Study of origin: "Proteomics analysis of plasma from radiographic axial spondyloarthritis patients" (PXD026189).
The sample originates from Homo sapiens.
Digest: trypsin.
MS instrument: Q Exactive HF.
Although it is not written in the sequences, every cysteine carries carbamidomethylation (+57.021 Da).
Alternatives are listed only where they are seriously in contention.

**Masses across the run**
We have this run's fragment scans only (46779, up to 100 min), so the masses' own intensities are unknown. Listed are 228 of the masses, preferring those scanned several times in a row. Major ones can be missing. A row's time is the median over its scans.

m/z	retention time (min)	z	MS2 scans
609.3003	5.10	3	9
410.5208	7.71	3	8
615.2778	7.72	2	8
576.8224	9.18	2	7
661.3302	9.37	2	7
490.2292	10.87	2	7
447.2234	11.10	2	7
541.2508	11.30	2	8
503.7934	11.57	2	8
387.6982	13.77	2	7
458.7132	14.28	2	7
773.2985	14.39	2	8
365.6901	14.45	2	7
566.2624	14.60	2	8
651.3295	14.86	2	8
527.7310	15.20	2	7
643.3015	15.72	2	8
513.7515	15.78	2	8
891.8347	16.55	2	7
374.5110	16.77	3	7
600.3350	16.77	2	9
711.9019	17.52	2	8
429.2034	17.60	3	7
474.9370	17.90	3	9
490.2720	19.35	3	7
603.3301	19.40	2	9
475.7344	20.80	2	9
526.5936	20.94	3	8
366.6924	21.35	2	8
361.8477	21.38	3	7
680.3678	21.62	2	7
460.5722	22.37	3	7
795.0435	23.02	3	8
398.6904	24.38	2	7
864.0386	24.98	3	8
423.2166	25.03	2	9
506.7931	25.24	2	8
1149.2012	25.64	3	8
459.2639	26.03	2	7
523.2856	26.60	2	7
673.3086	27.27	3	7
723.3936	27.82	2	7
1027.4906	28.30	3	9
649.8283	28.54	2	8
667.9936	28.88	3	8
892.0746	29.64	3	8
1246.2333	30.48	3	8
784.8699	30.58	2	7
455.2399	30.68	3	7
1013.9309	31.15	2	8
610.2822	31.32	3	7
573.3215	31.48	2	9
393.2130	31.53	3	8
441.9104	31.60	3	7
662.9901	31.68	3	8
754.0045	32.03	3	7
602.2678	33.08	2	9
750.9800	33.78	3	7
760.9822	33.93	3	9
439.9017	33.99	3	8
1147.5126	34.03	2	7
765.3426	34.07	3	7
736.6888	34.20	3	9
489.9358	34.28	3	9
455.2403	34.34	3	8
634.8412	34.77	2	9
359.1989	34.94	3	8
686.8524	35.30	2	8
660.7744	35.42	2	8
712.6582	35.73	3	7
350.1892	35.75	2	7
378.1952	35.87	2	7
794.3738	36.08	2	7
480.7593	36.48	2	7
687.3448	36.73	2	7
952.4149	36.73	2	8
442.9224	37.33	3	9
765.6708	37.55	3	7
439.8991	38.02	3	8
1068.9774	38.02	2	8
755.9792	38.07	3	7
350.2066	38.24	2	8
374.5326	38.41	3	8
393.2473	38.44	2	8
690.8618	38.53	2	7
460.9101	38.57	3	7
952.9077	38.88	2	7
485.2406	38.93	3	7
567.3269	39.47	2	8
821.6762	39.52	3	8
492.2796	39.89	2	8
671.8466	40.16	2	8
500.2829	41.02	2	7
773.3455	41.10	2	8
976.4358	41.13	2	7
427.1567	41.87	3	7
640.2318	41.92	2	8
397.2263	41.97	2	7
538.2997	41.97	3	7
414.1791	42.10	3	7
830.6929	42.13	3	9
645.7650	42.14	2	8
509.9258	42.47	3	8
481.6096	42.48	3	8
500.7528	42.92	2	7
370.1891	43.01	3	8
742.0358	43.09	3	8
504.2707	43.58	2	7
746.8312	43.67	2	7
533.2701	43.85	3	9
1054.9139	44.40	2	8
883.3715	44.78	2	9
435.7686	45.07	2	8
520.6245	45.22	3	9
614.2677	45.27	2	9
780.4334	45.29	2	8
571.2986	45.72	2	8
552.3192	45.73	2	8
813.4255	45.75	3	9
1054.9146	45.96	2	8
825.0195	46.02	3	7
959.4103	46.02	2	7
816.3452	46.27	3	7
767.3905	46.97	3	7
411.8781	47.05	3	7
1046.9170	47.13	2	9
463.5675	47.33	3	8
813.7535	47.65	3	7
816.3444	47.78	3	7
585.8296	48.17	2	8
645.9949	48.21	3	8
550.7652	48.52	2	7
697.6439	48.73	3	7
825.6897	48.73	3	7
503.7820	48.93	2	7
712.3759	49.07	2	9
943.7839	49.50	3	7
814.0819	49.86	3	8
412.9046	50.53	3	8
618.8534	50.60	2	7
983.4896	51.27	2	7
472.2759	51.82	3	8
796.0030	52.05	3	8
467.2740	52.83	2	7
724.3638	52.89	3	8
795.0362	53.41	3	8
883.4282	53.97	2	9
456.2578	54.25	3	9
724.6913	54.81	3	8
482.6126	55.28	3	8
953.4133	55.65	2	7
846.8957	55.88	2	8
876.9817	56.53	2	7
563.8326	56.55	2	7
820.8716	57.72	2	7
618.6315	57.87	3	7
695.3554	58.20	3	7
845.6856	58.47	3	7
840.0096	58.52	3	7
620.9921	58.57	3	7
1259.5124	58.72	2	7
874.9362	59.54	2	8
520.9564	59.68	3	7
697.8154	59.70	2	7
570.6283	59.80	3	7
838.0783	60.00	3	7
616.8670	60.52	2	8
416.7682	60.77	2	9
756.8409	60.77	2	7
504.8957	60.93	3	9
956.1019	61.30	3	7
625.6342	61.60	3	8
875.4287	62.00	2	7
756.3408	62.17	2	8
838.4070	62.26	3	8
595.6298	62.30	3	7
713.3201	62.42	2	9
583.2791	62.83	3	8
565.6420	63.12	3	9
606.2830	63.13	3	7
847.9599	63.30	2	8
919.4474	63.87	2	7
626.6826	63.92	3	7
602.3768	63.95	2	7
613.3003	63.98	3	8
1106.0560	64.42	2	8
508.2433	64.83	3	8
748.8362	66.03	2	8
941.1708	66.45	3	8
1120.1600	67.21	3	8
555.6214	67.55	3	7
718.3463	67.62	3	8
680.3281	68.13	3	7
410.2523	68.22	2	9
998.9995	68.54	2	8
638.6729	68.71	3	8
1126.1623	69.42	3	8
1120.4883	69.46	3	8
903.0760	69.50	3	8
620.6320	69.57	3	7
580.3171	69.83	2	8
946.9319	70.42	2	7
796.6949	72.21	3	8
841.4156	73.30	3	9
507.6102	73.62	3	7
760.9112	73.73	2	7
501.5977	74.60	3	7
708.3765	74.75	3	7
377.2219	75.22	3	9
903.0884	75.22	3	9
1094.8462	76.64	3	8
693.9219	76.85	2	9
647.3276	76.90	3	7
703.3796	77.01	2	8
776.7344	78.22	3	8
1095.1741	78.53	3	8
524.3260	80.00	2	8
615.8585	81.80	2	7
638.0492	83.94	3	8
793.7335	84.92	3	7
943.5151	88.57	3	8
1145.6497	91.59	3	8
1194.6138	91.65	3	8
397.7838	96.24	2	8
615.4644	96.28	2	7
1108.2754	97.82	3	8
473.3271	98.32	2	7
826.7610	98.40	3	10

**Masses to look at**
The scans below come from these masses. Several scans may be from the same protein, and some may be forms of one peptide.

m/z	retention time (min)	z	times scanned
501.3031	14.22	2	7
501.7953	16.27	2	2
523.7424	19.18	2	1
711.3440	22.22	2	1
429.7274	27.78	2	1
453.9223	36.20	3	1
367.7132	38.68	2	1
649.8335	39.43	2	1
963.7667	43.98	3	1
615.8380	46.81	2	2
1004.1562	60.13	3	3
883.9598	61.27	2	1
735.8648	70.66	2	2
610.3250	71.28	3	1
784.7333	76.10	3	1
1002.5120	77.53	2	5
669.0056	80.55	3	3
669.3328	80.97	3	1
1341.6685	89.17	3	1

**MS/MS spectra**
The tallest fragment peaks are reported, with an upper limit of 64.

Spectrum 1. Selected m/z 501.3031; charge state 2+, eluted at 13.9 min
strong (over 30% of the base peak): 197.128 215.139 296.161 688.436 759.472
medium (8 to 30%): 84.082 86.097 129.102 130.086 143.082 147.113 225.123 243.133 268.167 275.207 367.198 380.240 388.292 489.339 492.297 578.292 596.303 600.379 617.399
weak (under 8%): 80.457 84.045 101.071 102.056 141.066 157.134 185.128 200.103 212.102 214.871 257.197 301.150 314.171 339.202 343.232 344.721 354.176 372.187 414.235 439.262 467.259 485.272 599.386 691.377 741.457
Annotation: y1 (147.113); y2 (275.207); y3 (388.292); y4 (489.339); y5 (617.399); y6 (688.436); y6^2+ (344.721); y7 (759.472); y7^2+ (380.240); b2 (243.133); b3 (314.171); y1-H2O (129.102); y1-NH3 (130.086); y2-H2O (257.197); y5-H2O (599.386); y7-H2O (741.457); b2-H2O (225.123); b3-H2O (296.161); b4-H2O (367.198); b6-H2O (596.303); a1 (102.056); a2 (215.139); precursor-H2O^2+ (492.297); internal AA (143.082); internal LA-CO (157.134); internal LA (185.128); internal AQ (200.103); internal AQT (301.150); internal TIK (343.232); internal AAQT (372.187); internal AQTI (414.235); imm E-H2O (84.045); imm K-NH3 (84.082); imm L/I (86.097); imm Q (101.071)
Ranked matches: {"ELAAQTIKK": "99%"}

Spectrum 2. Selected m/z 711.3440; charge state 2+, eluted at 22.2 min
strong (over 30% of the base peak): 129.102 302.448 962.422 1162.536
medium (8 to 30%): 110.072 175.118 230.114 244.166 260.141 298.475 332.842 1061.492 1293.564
Annotation: y2 (244.166); y8 (962.422); y9 (1061.492); y10 (1162.536); y11 (1293.564); b2 (260.141); y1-H2O (129.102)
Ranked matches: {"KMTVTDQ[+0.9840]VNCPK": "65%", "KMTVTDQVN[+0.9840]CPK": "20%"}
The doubt is over which residue is modified.

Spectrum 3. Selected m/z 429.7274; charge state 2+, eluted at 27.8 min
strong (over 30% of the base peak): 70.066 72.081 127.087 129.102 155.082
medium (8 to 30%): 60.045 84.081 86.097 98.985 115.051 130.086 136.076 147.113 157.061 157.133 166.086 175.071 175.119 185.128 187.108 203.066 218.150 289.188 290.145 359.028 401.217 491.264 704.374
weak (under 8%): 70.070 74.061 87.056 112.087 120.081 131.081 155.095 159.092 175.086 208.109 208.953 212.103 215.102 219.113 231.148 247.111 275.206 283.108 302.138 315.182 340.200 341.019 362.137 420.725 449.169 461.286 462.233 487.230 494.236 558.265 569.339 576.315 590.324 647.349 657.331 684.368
Annotation: y1 (147.113); y2 (218.150); y3 (289.188); y4 (491.264); y6 (647.349); y7 (704.374); y8^2+ (401.217); b2 (155.082); b3 (212.103); y1-H2O (129.102); y1-NH3 (130.086); a2 (127.087); precursor-H2O^2+ (420.725); internal GG-CO (87.056); internal GG (115.051); imm P (70.066); imm V (72.081); imm K-NH3 (84.081); imm W (159.092)
Ranked matches: {"GPGGVW[+15.9949]AAK": "90%"}

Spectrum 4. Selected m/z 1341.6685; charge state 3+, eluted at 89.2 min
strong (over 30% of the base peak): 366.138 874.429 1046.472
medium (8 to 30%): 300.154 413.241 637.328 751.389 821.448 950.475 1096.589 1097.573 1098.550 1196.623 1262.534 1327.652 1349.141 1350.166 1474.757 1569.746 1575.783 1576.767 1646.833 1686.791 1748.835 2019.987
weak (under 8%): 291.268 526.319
Annotation: y8 (874.429); y10 (1046.472); y12 (1262.534); y16 (1748.835); y19 (2019.987); y25^2+ (1349.141); b3 (300.154); b4 (413.241); b5 (526.319); b7-H2O (751.389); b15-H2O (1646.833)
Ranked matches: {"GIEILN[+0.9840]QVQESLPELSNHASILIM[+15.9949]LTDGDPTEGVTDR with an M+1 precursor": "65%", "GIEILNQ[+0.9840]VQESLPELSNHASILIM[+15.9949]LTDGDPTEGVTDR with an M+1 precursor": "20%"}

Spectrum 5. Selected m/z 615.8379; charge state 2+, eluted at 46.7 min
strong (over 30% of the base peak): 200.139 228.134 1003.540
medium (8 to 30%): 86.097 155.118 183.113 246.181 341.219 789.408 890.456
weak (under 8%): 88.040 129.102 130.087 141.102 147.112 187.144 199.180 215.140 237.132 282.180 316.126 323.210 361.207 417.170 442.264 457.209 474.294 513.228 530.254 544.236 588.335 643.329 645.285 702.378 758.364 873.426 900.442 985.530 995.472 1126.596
Annotation: y1 (147.112); y2 (246.181); y3 (361.207); y4 (474.294); y5 (588.335); y6 (702.378); y7 (789.408); y8 (890.456); y9 (1003.540); b2 (228.134); b3 (341.219); b4 (442.264); y1-H2O (129.102); y1-NH3 (130.087); y8-NH3 (873.426); y9-H2O (985.530); b3-H2O (323.210); a2 (200.139); internal LT-CO (187.144); internal LT (215.140); internal SNN (316.126); internal TSNN (417.170); imm L/I (86.097); imm D (88.040)
Ranked matches: {"NILTSNNIDVK": "99%"}

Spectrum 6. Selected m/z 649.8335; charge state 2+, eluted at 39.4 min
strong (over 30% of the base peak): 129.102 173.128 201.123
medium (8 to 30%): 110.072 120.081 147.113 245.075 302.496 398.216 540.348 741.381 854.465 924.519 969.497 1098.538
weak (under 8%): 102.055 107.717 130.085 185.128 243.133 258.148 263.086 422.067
Annotation: y1 (147.113); y3 (398.216); y6 (741.381); y7 (854.465); y8 (969.497); y9 (1098.538); b2 (201.123); y1-H2O (129.102); y1-NH3 (130.085); a2 (173.128); internal LE (243.133); internal ED (245.075); imm E (102.055); imm H (110.072)
Ranked matches: {"SLEDLQ[+0.9840]LTHNK": "85%", "SLEDLQLTHN[+0.9840]K": "10%"}
The doubt is over which residue is modified.

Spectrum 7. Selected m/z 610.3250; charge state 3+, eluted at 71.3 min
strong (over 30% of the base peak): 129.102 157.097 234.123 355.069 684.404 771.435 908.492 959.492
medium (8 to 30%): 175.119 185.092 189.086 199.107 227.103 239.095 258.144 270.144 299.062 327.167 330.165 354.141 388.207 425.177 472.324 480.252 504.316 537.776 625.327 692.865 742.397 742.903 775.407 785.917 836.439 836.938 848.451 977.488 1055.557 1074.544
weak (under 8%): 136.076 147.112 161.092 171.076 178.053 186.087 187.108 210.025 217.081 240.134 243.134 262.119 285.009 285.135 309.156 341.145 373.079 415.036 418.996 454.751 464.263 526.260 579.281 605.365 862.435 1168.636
Annotation: y1 (175.119); y13^2+ (742.397); b4-H2O (327.167); imm Y (136.076); y13^2+ iso1 (742.903)
Ranked matches: {"GSVTFNGKFYPAGDVLR with an M+1 precursor": "45%"}

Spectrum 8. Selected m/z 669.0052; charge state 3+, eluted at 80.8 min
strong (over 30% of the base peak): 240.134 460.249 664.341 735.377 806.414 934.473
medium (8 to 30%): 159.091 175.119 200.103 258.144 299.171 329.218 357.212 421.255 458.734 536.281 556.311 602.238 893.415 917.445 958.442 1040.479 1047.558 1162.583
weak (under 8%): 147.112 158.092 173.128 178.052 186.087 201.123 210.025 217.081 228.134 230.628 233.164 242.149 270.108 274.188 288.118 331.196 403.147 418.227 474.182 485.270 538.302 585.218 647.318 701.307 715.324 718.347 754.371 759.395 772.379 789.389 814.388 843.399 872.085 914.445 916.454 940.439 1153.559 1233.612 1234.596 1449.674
Annotation: y1 (175.119); y2 (274.188); y3 (421.255); y4 (536.281); y5 (664.341); y6 (735.377); y7 (806.414); y8 (934.473); y9 (1047.558); y10 (1162.583); y11 (1233.612); b3 (258.144); b4 (357.212); b5 (485.270); b6 (556.311); b8 (772.379); b10 (958.442); y1-NH3 (158.092); y5-NH3 (647.318); y6-NH3 (718.347); y7-NH3 (789.389); y8-H2O (916.454); y8-NH3 (917.445); y8-H2O^2+ (458.734); b3-H2O (240.134); b6-H2O (538.302); b8-H2O (754.371); b10-H2O (940.439); a4 (329.218); internal SL-CO (173.128); internal QA (200.103); internal SL (201.123); internal SE (217.081); internal VQ (228.134); internal LQ (242.149); internal ASE-H2O (270.108); internal ASE (288.118); internal VQA (299.171); internal SEAN[+0.9840] (403.147)
Ranked matches: {"GSLVQASEAN[+0.9840]LQAAQDFVR": "99%"}

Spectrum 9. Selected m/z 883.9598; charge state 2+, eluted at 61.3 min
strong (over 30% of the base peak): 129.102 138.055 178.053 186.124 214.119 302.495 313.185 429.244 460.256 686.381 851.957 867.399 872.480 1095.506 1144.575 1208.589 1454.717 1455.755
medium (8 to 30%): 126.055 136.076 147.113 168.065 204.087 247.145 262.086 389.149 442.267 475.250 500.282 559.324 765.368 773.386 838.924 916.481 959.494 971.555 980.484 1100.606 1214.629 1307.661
Annotation: y1 (147.113); y8 (867.399); y9 (980.484); y10 (1095.506); y11 (1208.589); y12 (1307.661); y13 (1454.717); b2 (214.119); b3 (313.185); b4 (460.256); b5 (559.324); y1-H2O (129.102); y9-CH4SO (916.481); a2 (186.124); precursor-CH4SO^2+ (851.957); internal VF (247.145)
Ranked matches: {"NVVFVIDISGSM[+15.9949]RGQ[+0.9840]K": "80%", "NVVFVIDISGSM[+15.9949]R[+0.9840]GQK": "10%"}
The doubt is over which residue is modified.

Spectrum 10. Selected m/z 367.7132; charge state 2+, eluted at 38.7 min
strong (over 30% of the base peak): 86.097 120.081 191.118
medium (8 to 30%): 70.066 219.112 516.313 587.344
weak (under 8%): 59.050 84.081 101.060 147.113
Annotation: y1 (147.113); y5 (516.313); y6 (587.344); b2 (219.112); a2 (191.118); imm K-NH3 (84.081); imm L/I (86.097); imm F (120.081)
Ranked matches: {"FAQGALK": "90%"}

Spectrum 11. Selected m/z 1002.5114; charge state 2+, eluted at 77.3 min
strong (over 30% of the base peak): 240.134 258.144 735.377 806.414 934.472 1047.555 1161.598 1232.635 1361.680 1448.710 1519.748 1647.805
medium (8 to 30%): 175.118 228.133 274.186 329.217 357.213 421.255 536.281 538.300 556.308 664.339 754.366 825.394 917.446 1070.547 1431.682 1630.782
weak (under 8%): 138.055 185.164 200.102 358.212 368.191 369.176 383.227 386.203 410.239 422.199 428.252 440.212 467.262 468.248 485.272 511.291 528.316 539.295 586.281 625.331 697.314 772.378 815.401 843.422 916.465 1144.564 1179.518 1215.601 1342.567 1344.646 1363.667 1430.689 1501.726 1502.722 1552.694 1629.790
Relative to scan 8, this peptide measures about 0.99 Da lighter. The peaks in common include scan 8's y2, y3, y4, y5, y6, y7, y8 and y9. Moved by the same mass: scan 8's y10 to 1161.598, y11 to 1232.635.
Annotation: y1 (175.118); y2 (274.186); y3 (421.255); y4 (536.281); y5 (664.339); y6 (735.377); y7 (806.414); y8 (934.472); y9 (1047.555); y10 (1161.598); y11 (1232.635); y12 (1361.680); y13 (1448.710); y14 (1519.748); y15 (1647.805); b3 (258.144); b4 (357.213); b5 (485.272); b6 (556.308); b8 (772.378); b9 (843.422); b11 (1070.547); y8-H2O (916.465); y8-NH3 (917.446); y10-NH3 (1144.564); y11-NH3 (1215.601); y12-NH3 (1344.646); y13-H2O (1430.689); y13-NH3 (1431.682); y14-H2O (1501.726); y14-NH3 (1502.722); y15-H2O (1629.790); y15-NH3 (1630.782); y15-H2O^2+ (815.401); b3-H2O (240.134); b5-H2O (467.262); b5-NH3 (468.248); b6-H2O (538.300); b7-H2O (625.331); b8-H2O (754.366); a4 (329.217); a6 (528.316); internal QA (200.102); internal VQ (228.133); internal VQAS (386.203); internal SLVQ (428.252)
Ranked matches: {"GSLVQASEANLQAAQDFVR": "99%"}

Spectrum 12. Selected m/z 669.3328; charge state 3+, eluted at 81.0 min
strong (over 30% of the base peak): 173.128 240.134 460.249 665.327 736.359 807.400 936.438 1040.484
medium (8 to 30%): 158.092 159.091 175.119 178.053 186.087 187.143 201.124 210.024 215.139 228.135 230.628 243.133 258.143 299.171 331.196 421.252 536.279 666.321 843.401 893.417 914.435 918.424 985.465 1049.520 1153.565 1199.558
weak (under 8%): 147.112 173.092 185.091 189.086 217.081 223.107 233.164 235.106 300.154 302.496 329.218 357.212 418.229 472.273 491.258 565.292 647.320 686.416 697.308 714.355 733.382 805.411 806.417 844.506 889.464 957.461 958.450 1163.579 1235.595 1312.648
Against scan 8, the neutral mass is about 0.98 Da heavier. Shared peaks include scan 8's b3, b4, y1, y3 and y4. Moved by the same mass: scan 8's y5 to 665.327, y6 to 736.359, y7 to 807.400, y10 to 1163.579.
Annotation: y1 (175.119); y3 (421.252); y4 (536.279); y5 (665.327); y6 (736.359); y7 (807.400); y8 (936.438); y9 (1049.520); y10 (1163.579); b3 (258.143); b4 (357.212); b10 (957.461); y1-NH3 (158.092); y5-H2O (647.320); y8-H2O (918.424); b3-H2O (240.134); a4 (329.218); internal SL-CO (173.128); internal AN (186.087); internal SE-CO (189.086); internal SL (201.124); internal LQ[+0.9840]-CO (215.139); internal SE (217.081); internal VQ (228.135); internal LQ[+0.9840] (243.133); internal VQA (299.171)
Ranked matches: {"GSLVQASEANLQ[+0.9840]AAQ[+0.9840]DFVR": "99%"}

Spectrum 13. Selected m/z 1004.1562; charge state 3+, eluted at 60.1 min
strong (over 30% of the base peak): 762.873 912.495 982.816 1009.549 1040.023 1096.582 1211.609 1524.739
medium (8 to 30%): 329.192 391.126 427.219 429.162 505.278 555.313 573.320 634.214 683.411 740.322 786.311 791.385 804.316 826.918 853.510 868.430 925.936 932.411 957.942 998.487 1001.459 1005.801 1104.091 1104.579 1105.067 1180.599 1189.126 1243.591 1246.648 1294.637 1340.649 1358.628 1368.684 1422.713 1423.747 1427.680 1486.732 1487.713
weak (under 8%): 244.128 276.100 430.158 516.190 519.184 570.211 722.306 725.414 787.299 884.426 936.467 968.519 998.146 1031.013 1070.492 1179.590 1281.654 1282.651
Annotation: y3 (329.192); y5 (573.320); y8 (912.495); y9 (1009.549); y9^2+ (505.278); y10 (1096.582); y11 (1211.609); y12 (1340.649); y13 (1427.680); y14 (1524.739); y14^2+ (762.873); y15^2+ (826.918); y16^2+ (884.426); y19^2+ (1040.023); y22^2+ (1189.126); y23^2+ (1246.648); b3 (276.100); b4 (391.126); b5 (519.184); b6 (634.214); b8 (804.316); b9 (932.411); b12 (1243.591); b13 (1358.628); b14 (1486.732); b18^2+ (957.942); b19^2+ (1001.459); y19-H2O^2+ (1031.013); y22-NH3^2+ (1180.599); b6-CH4SO (570.211); b8-CH4SO (740.322); b8-H2O (786.311); b8-NH3 (787.299); b14-CH4SO (1422.713); precursor-CH4SO^3+ (982.816); precursor-H2O^3+ (998.146); precursor-NH3^3+ (998.487); internal DK (244.128); internal PTID (427.219); internal PSED (429.162); internal ADQD (430.158); internal PSEDS (516.190); internal PTIDK (555.313)
Ranked matches: {"GM[+15.9949]ADQDGLKPTIDKPSEDSPPLEMLGPR": "99%"}

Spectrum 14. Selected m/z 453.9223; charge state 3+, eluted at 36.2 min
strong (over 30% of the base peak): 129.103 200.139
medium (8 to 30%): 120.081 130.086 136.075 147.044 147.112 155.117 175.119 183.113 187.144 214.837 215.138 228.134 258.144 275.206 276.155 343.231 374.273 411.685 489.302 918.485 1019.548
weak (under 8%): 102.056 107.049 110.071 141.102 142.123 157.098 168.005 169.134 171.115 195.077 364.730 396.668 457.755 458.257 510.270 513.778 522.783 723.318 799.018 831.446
Compared with scan 5, the neutral mass is about 129.08 Da heavier. The peaks in common include scan 5's b2 and y1. Moved by the same mass: scan 5's y6 to 831.446 (y7 here), y7 to 918.485 (y8 here).
Annotation: y1 (147.112); y2 (275.206); y3 (374.273); y4 (489.302); y7 (831.446); y8 (918.485); y9^2+ (510.270); b2 (228.134); y1-H2O (129.103); y1-NH3 (130.086); a2 (200.139); internal LT-CO (187.144); internal LT (215.138)
Ranked matches: {"NILTSN[+0.9840]NIDVKK": "60%", "NILTSNN[+0.9840]IDVKK": "35%"}
The doubt is over which residue is modified.

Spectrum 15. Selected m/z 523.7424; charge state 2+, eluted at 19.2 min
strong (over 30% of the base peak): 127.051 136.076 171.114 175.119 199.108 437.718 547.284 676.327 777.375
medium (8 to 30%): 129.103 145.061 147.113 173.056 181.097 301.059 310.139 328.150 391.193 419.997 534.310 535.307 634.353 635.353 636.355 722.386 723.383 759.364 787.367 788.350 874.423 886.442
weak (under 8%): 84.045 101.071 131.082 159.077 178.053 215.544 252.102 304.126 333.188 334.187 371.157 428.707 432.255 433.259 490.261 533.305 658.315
Annotation: y1 (175.119); y3 (391.193); y4 (490.261); y5 (547.284); y6 (676.327); y7 (777.375); y8 (874.423); y8^2+ (437.718); b2 (173.056); b4 (371.157); y6-H2O (658.315); y7-H2O (759.364); a2 (145.061); internal PT-CO (171.114); internal PT-H2O (181.097); internal PT (199.108); internal PTE-H2O (310.139); internal PTE (328.150); imm E-H2O (84.045)
Ranked matches: {"GDPTEGVTDR": "99%"}

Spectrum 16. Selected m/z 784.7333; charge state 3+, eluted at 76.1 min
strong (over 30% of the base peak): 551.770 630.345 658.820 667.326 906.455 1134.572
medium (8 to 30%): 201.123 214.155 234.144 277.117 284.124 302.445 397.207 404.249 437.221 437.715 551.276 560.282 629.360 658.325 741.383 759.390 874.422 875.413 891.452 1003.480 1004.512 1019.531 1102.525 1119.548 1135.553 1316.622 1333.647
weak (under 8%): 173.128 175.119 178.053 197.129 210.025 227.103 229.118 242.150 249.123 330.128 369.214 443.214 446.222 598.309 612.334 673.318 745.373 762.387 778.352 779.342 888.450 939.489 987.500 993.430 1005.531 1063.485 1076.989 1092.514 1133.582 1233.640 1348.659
Annotation: y2 (234.144); y4 (404.249); y6 (630.345); y7 (759.390); y8 (906.455); y9 (1019.531); y10 (1134.572); y11 (1233.640); y12 (1348.659); b2 (242.150); b7 (891.452); b7^2+ (446.222); b8 (1004.512); b9 (1119.548); b9^2+ (560.282); b11 (1333.647); b11^2+ (667.326); b17^2+ (1003.480); y6-H2O (612.334); y7-H2O (741.383); y8-H2O (888.450); b5-NH3 (598.309); b6-NH3 (745.373); b7-NH3 (874.422); b7-H2O^2+ (437.221); b7-NH3^2+ (437.715); b8-NH3 (987.500); b9-NH3 (1102.525); b9-H2O^2+ (551.276); b9-NH3^2+ (551.770); b11-NH3 (1316.622); b11-H2O^2+ (658.325); b11-NH3^2+ (658.820); a2 (214.155); internal IS-CO (173.128); internal IS (201.123); internal EP (227.103); internal ID (229.118); internal FE-CO (249.123); internal FE (277.117); internal PQ[+0.9840]G (284.124); internal DVD (330.128); internal PQ[+0.9840]GI (397.207); internal IDVD (443.214)
Ranked matches: {"QLVHHFEIDVDIFEPQ[+0.9840]GISK": "98%"}

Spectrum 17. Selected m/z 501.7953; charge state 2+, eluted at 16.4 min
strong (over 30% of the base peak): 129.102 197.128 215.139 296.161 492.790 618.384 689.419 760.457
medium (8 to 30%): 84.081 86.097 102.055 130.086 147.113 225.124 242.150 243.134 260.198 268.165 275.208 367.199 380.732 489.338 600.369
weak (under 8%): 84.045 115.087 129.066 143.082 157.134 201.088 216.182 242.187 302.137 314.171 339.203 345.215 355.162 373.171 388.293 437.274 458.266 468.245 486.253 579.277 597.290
Relative to scan 1, this peptide measures about 0.98 Da heavier. Shared peaks include that scan's b2, b3, y1, y2, y3 and y4. Shifted by that mass, divided by the ion's charge: scan 1's y5 to 618.384, y6 to 689.419, y6^2+ to 345.215, y7 to 760.457, y7^2+ to 380.732.
Annotation: y1 (147.113); y2 (275.208); y3 (388.293); y4 (489.338); y5 (618.384); y6 (689.419); y6^2+ (345.215); y7 (760.457); y7^2+ (380.732); y8^2+ (437.274); b2 (243.134); b3 (314.171); y1-H2O (129.102); y1-NH3 (130.086); y5-H2O (600.369); b2-H2O (225.124); b3-H2O (296.161); b4-H2O (367.199); b6-H2O (597.290); a1 (102.055); a2 (215.139); precursor-H2O^2+ (492.790); internal AA-CO (115.087); internal AA (143.082); internal AQ[+0.9840] (201.088); internal IK (242.187); internal AQ[+0.9840]T (302.137); internal AAQ[+0.9840]T (373.171); imm E-H2O (84.045); imm K-NH3 (84.081); imm L/I (86.097)
Ranked matches: {"ELAAQ[+0.9840]TIKK": "99%"}

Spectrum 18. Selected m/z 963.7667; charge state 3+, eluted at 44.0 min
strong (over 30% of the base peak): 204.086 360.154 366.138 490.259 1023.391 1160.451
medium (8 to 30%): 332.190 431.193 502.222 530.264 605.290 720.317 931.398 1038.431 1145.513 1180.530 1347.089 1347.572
Annotation: y3 (332.190); y5 (490.259); y6 (605.290); y7 (720.317); y10 (1023.391); y11 (1160.451); y23^2+ (1180.530); y26^2+ (1347.089); b5 (530.264); internal PFD (360.154); internal PFDA (431.193)
Ranked matches: {"VPFDAATLHTSTAM[+15.9949]AAQHGMDDDGTGQK": "90%"}

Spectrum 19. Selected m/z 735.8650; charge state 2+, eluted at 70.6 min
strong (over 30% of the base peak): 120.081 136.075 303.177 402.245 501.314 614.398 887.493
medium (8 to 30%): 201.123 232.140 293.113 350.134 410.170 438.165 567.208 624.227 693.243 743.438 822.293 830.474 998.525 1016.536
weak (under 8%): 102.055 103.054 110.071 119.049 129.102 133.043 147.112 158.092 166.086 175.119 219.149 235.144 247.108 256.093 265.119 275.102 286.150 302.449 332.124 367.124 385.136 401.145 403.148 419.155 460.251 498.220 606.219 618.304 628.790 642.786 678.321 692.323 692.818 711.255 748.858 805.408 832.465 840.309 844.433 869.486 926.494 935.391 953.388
Annotation: y1 (175.119); y2 (232.140); y3 (303.177); y4 (402.245); y5 (501.314); y6 (614.398); y7 (743.438); y8 (830.474); y9 (887.493); y10 (1016.536); y1-NH3 (158.092); y3-NH3 (286.150); y9-H2O (869.486); y10-H2O (998.525); b2-NH3 (275.102); b3-NH3 (438.165); b4-NH3 (567.208); b5-NH3 (624.227); b6-NH3 (711.255); b7-NH3 (840.309); b8-NH3 (953.388); internal YE-CO (265.119); internal YE (293.113); internal YEG-H2O (332.124); internal YEG (350.134); internal EGSE (403.148); imm E (102.055); imm Y (136.075)
Ranked matches: {"QYYEGSEIVVAGR": "99%"}

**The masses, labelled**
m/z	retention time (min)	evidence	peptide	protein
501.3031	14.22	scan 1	ELAAQTIKK	ITIH1
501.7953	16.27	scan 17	ELAAQ[+0.9840]TIKK	ITIH1
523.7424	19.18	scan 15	GDPTEGVTDR	ITIH1
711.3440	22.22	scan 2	KMTVTDQ[+0.9840]VNCPK (site uncertain)	APOD
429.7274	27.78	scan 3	GPGGVW[+15.9949]AAK	SAA4
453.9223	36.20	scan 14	NILTSN[+0.9840]NIDVKK (site uncertain)	APOD
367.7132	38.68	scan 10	FAQGALK	GSN
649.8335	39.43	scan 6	SLEDLQ[+0.9840]LTHNK (site uncertain)	LUM
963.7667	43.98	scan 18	VPFDAATLHTSTAM[+15.9949]AAQHGMDDDGTGQK	GSN
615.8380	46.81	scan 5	NILTSNNIDVK	APOD
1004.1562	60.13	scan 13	GM[+15.9949]ADQDGLKPTIDKPSEDSPPLEMLGPR	ITIH1
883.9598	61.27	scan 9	NVVFVIDISGSM[+15.9949]RGQ[+0.9840]K (site uncertain)	ITIH1
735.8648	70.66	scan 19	QYYEGSEIVVAGR	ITIH1
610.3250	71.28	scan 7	GSVTFNGKFYPAGDVLR with an M+1 precursor (only a guess)	FCGBP, if the peptide is right
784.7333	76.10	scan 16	QLVHHFEIDVDIFEPQ[+0.9840]GISK	ITIH1
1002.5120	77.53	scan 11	GSLVQASEANLQAAQDFVR	ITIH1
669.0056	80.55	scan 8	GSLVQASEAN[+0.9840]LQAAQDFVR	ITIH1
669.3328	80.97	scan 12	GSLVQASEANLQ[+0.9840]AAQ[+0.9840]DFVR	ITIH1
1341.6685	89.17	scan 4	GIEILN[+0.9840]QVQESLPELSNHASILIM[+15.9949]LTDGDPTEGVTDR with an M+1 precursor (uncertain)	ITIH1

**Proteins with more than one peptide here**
- Scans 1, 4, 8, 9, 11, 12, 13, 15, 16, 17 and 19: 8 peptides of Inter-alpha-trypsin inhibitor heavy chain H1 (ITIH1, P19827). These scans cover residues 185-204, 215-223, 292-307, 342-360, 377-413, 502-514 and 613-640 of its 911 residues.
- Scans 2, 5 and 14: 3 peptides of Apolipoprotein D (APOD, P05090). These scans cover residues 165-187 of its 189 residues.
- Scans 10 and 18: 2 peptides of Gelsolin (GSN, P06396). These scans cover residues 321-327 and 420-447 of its 782 residues.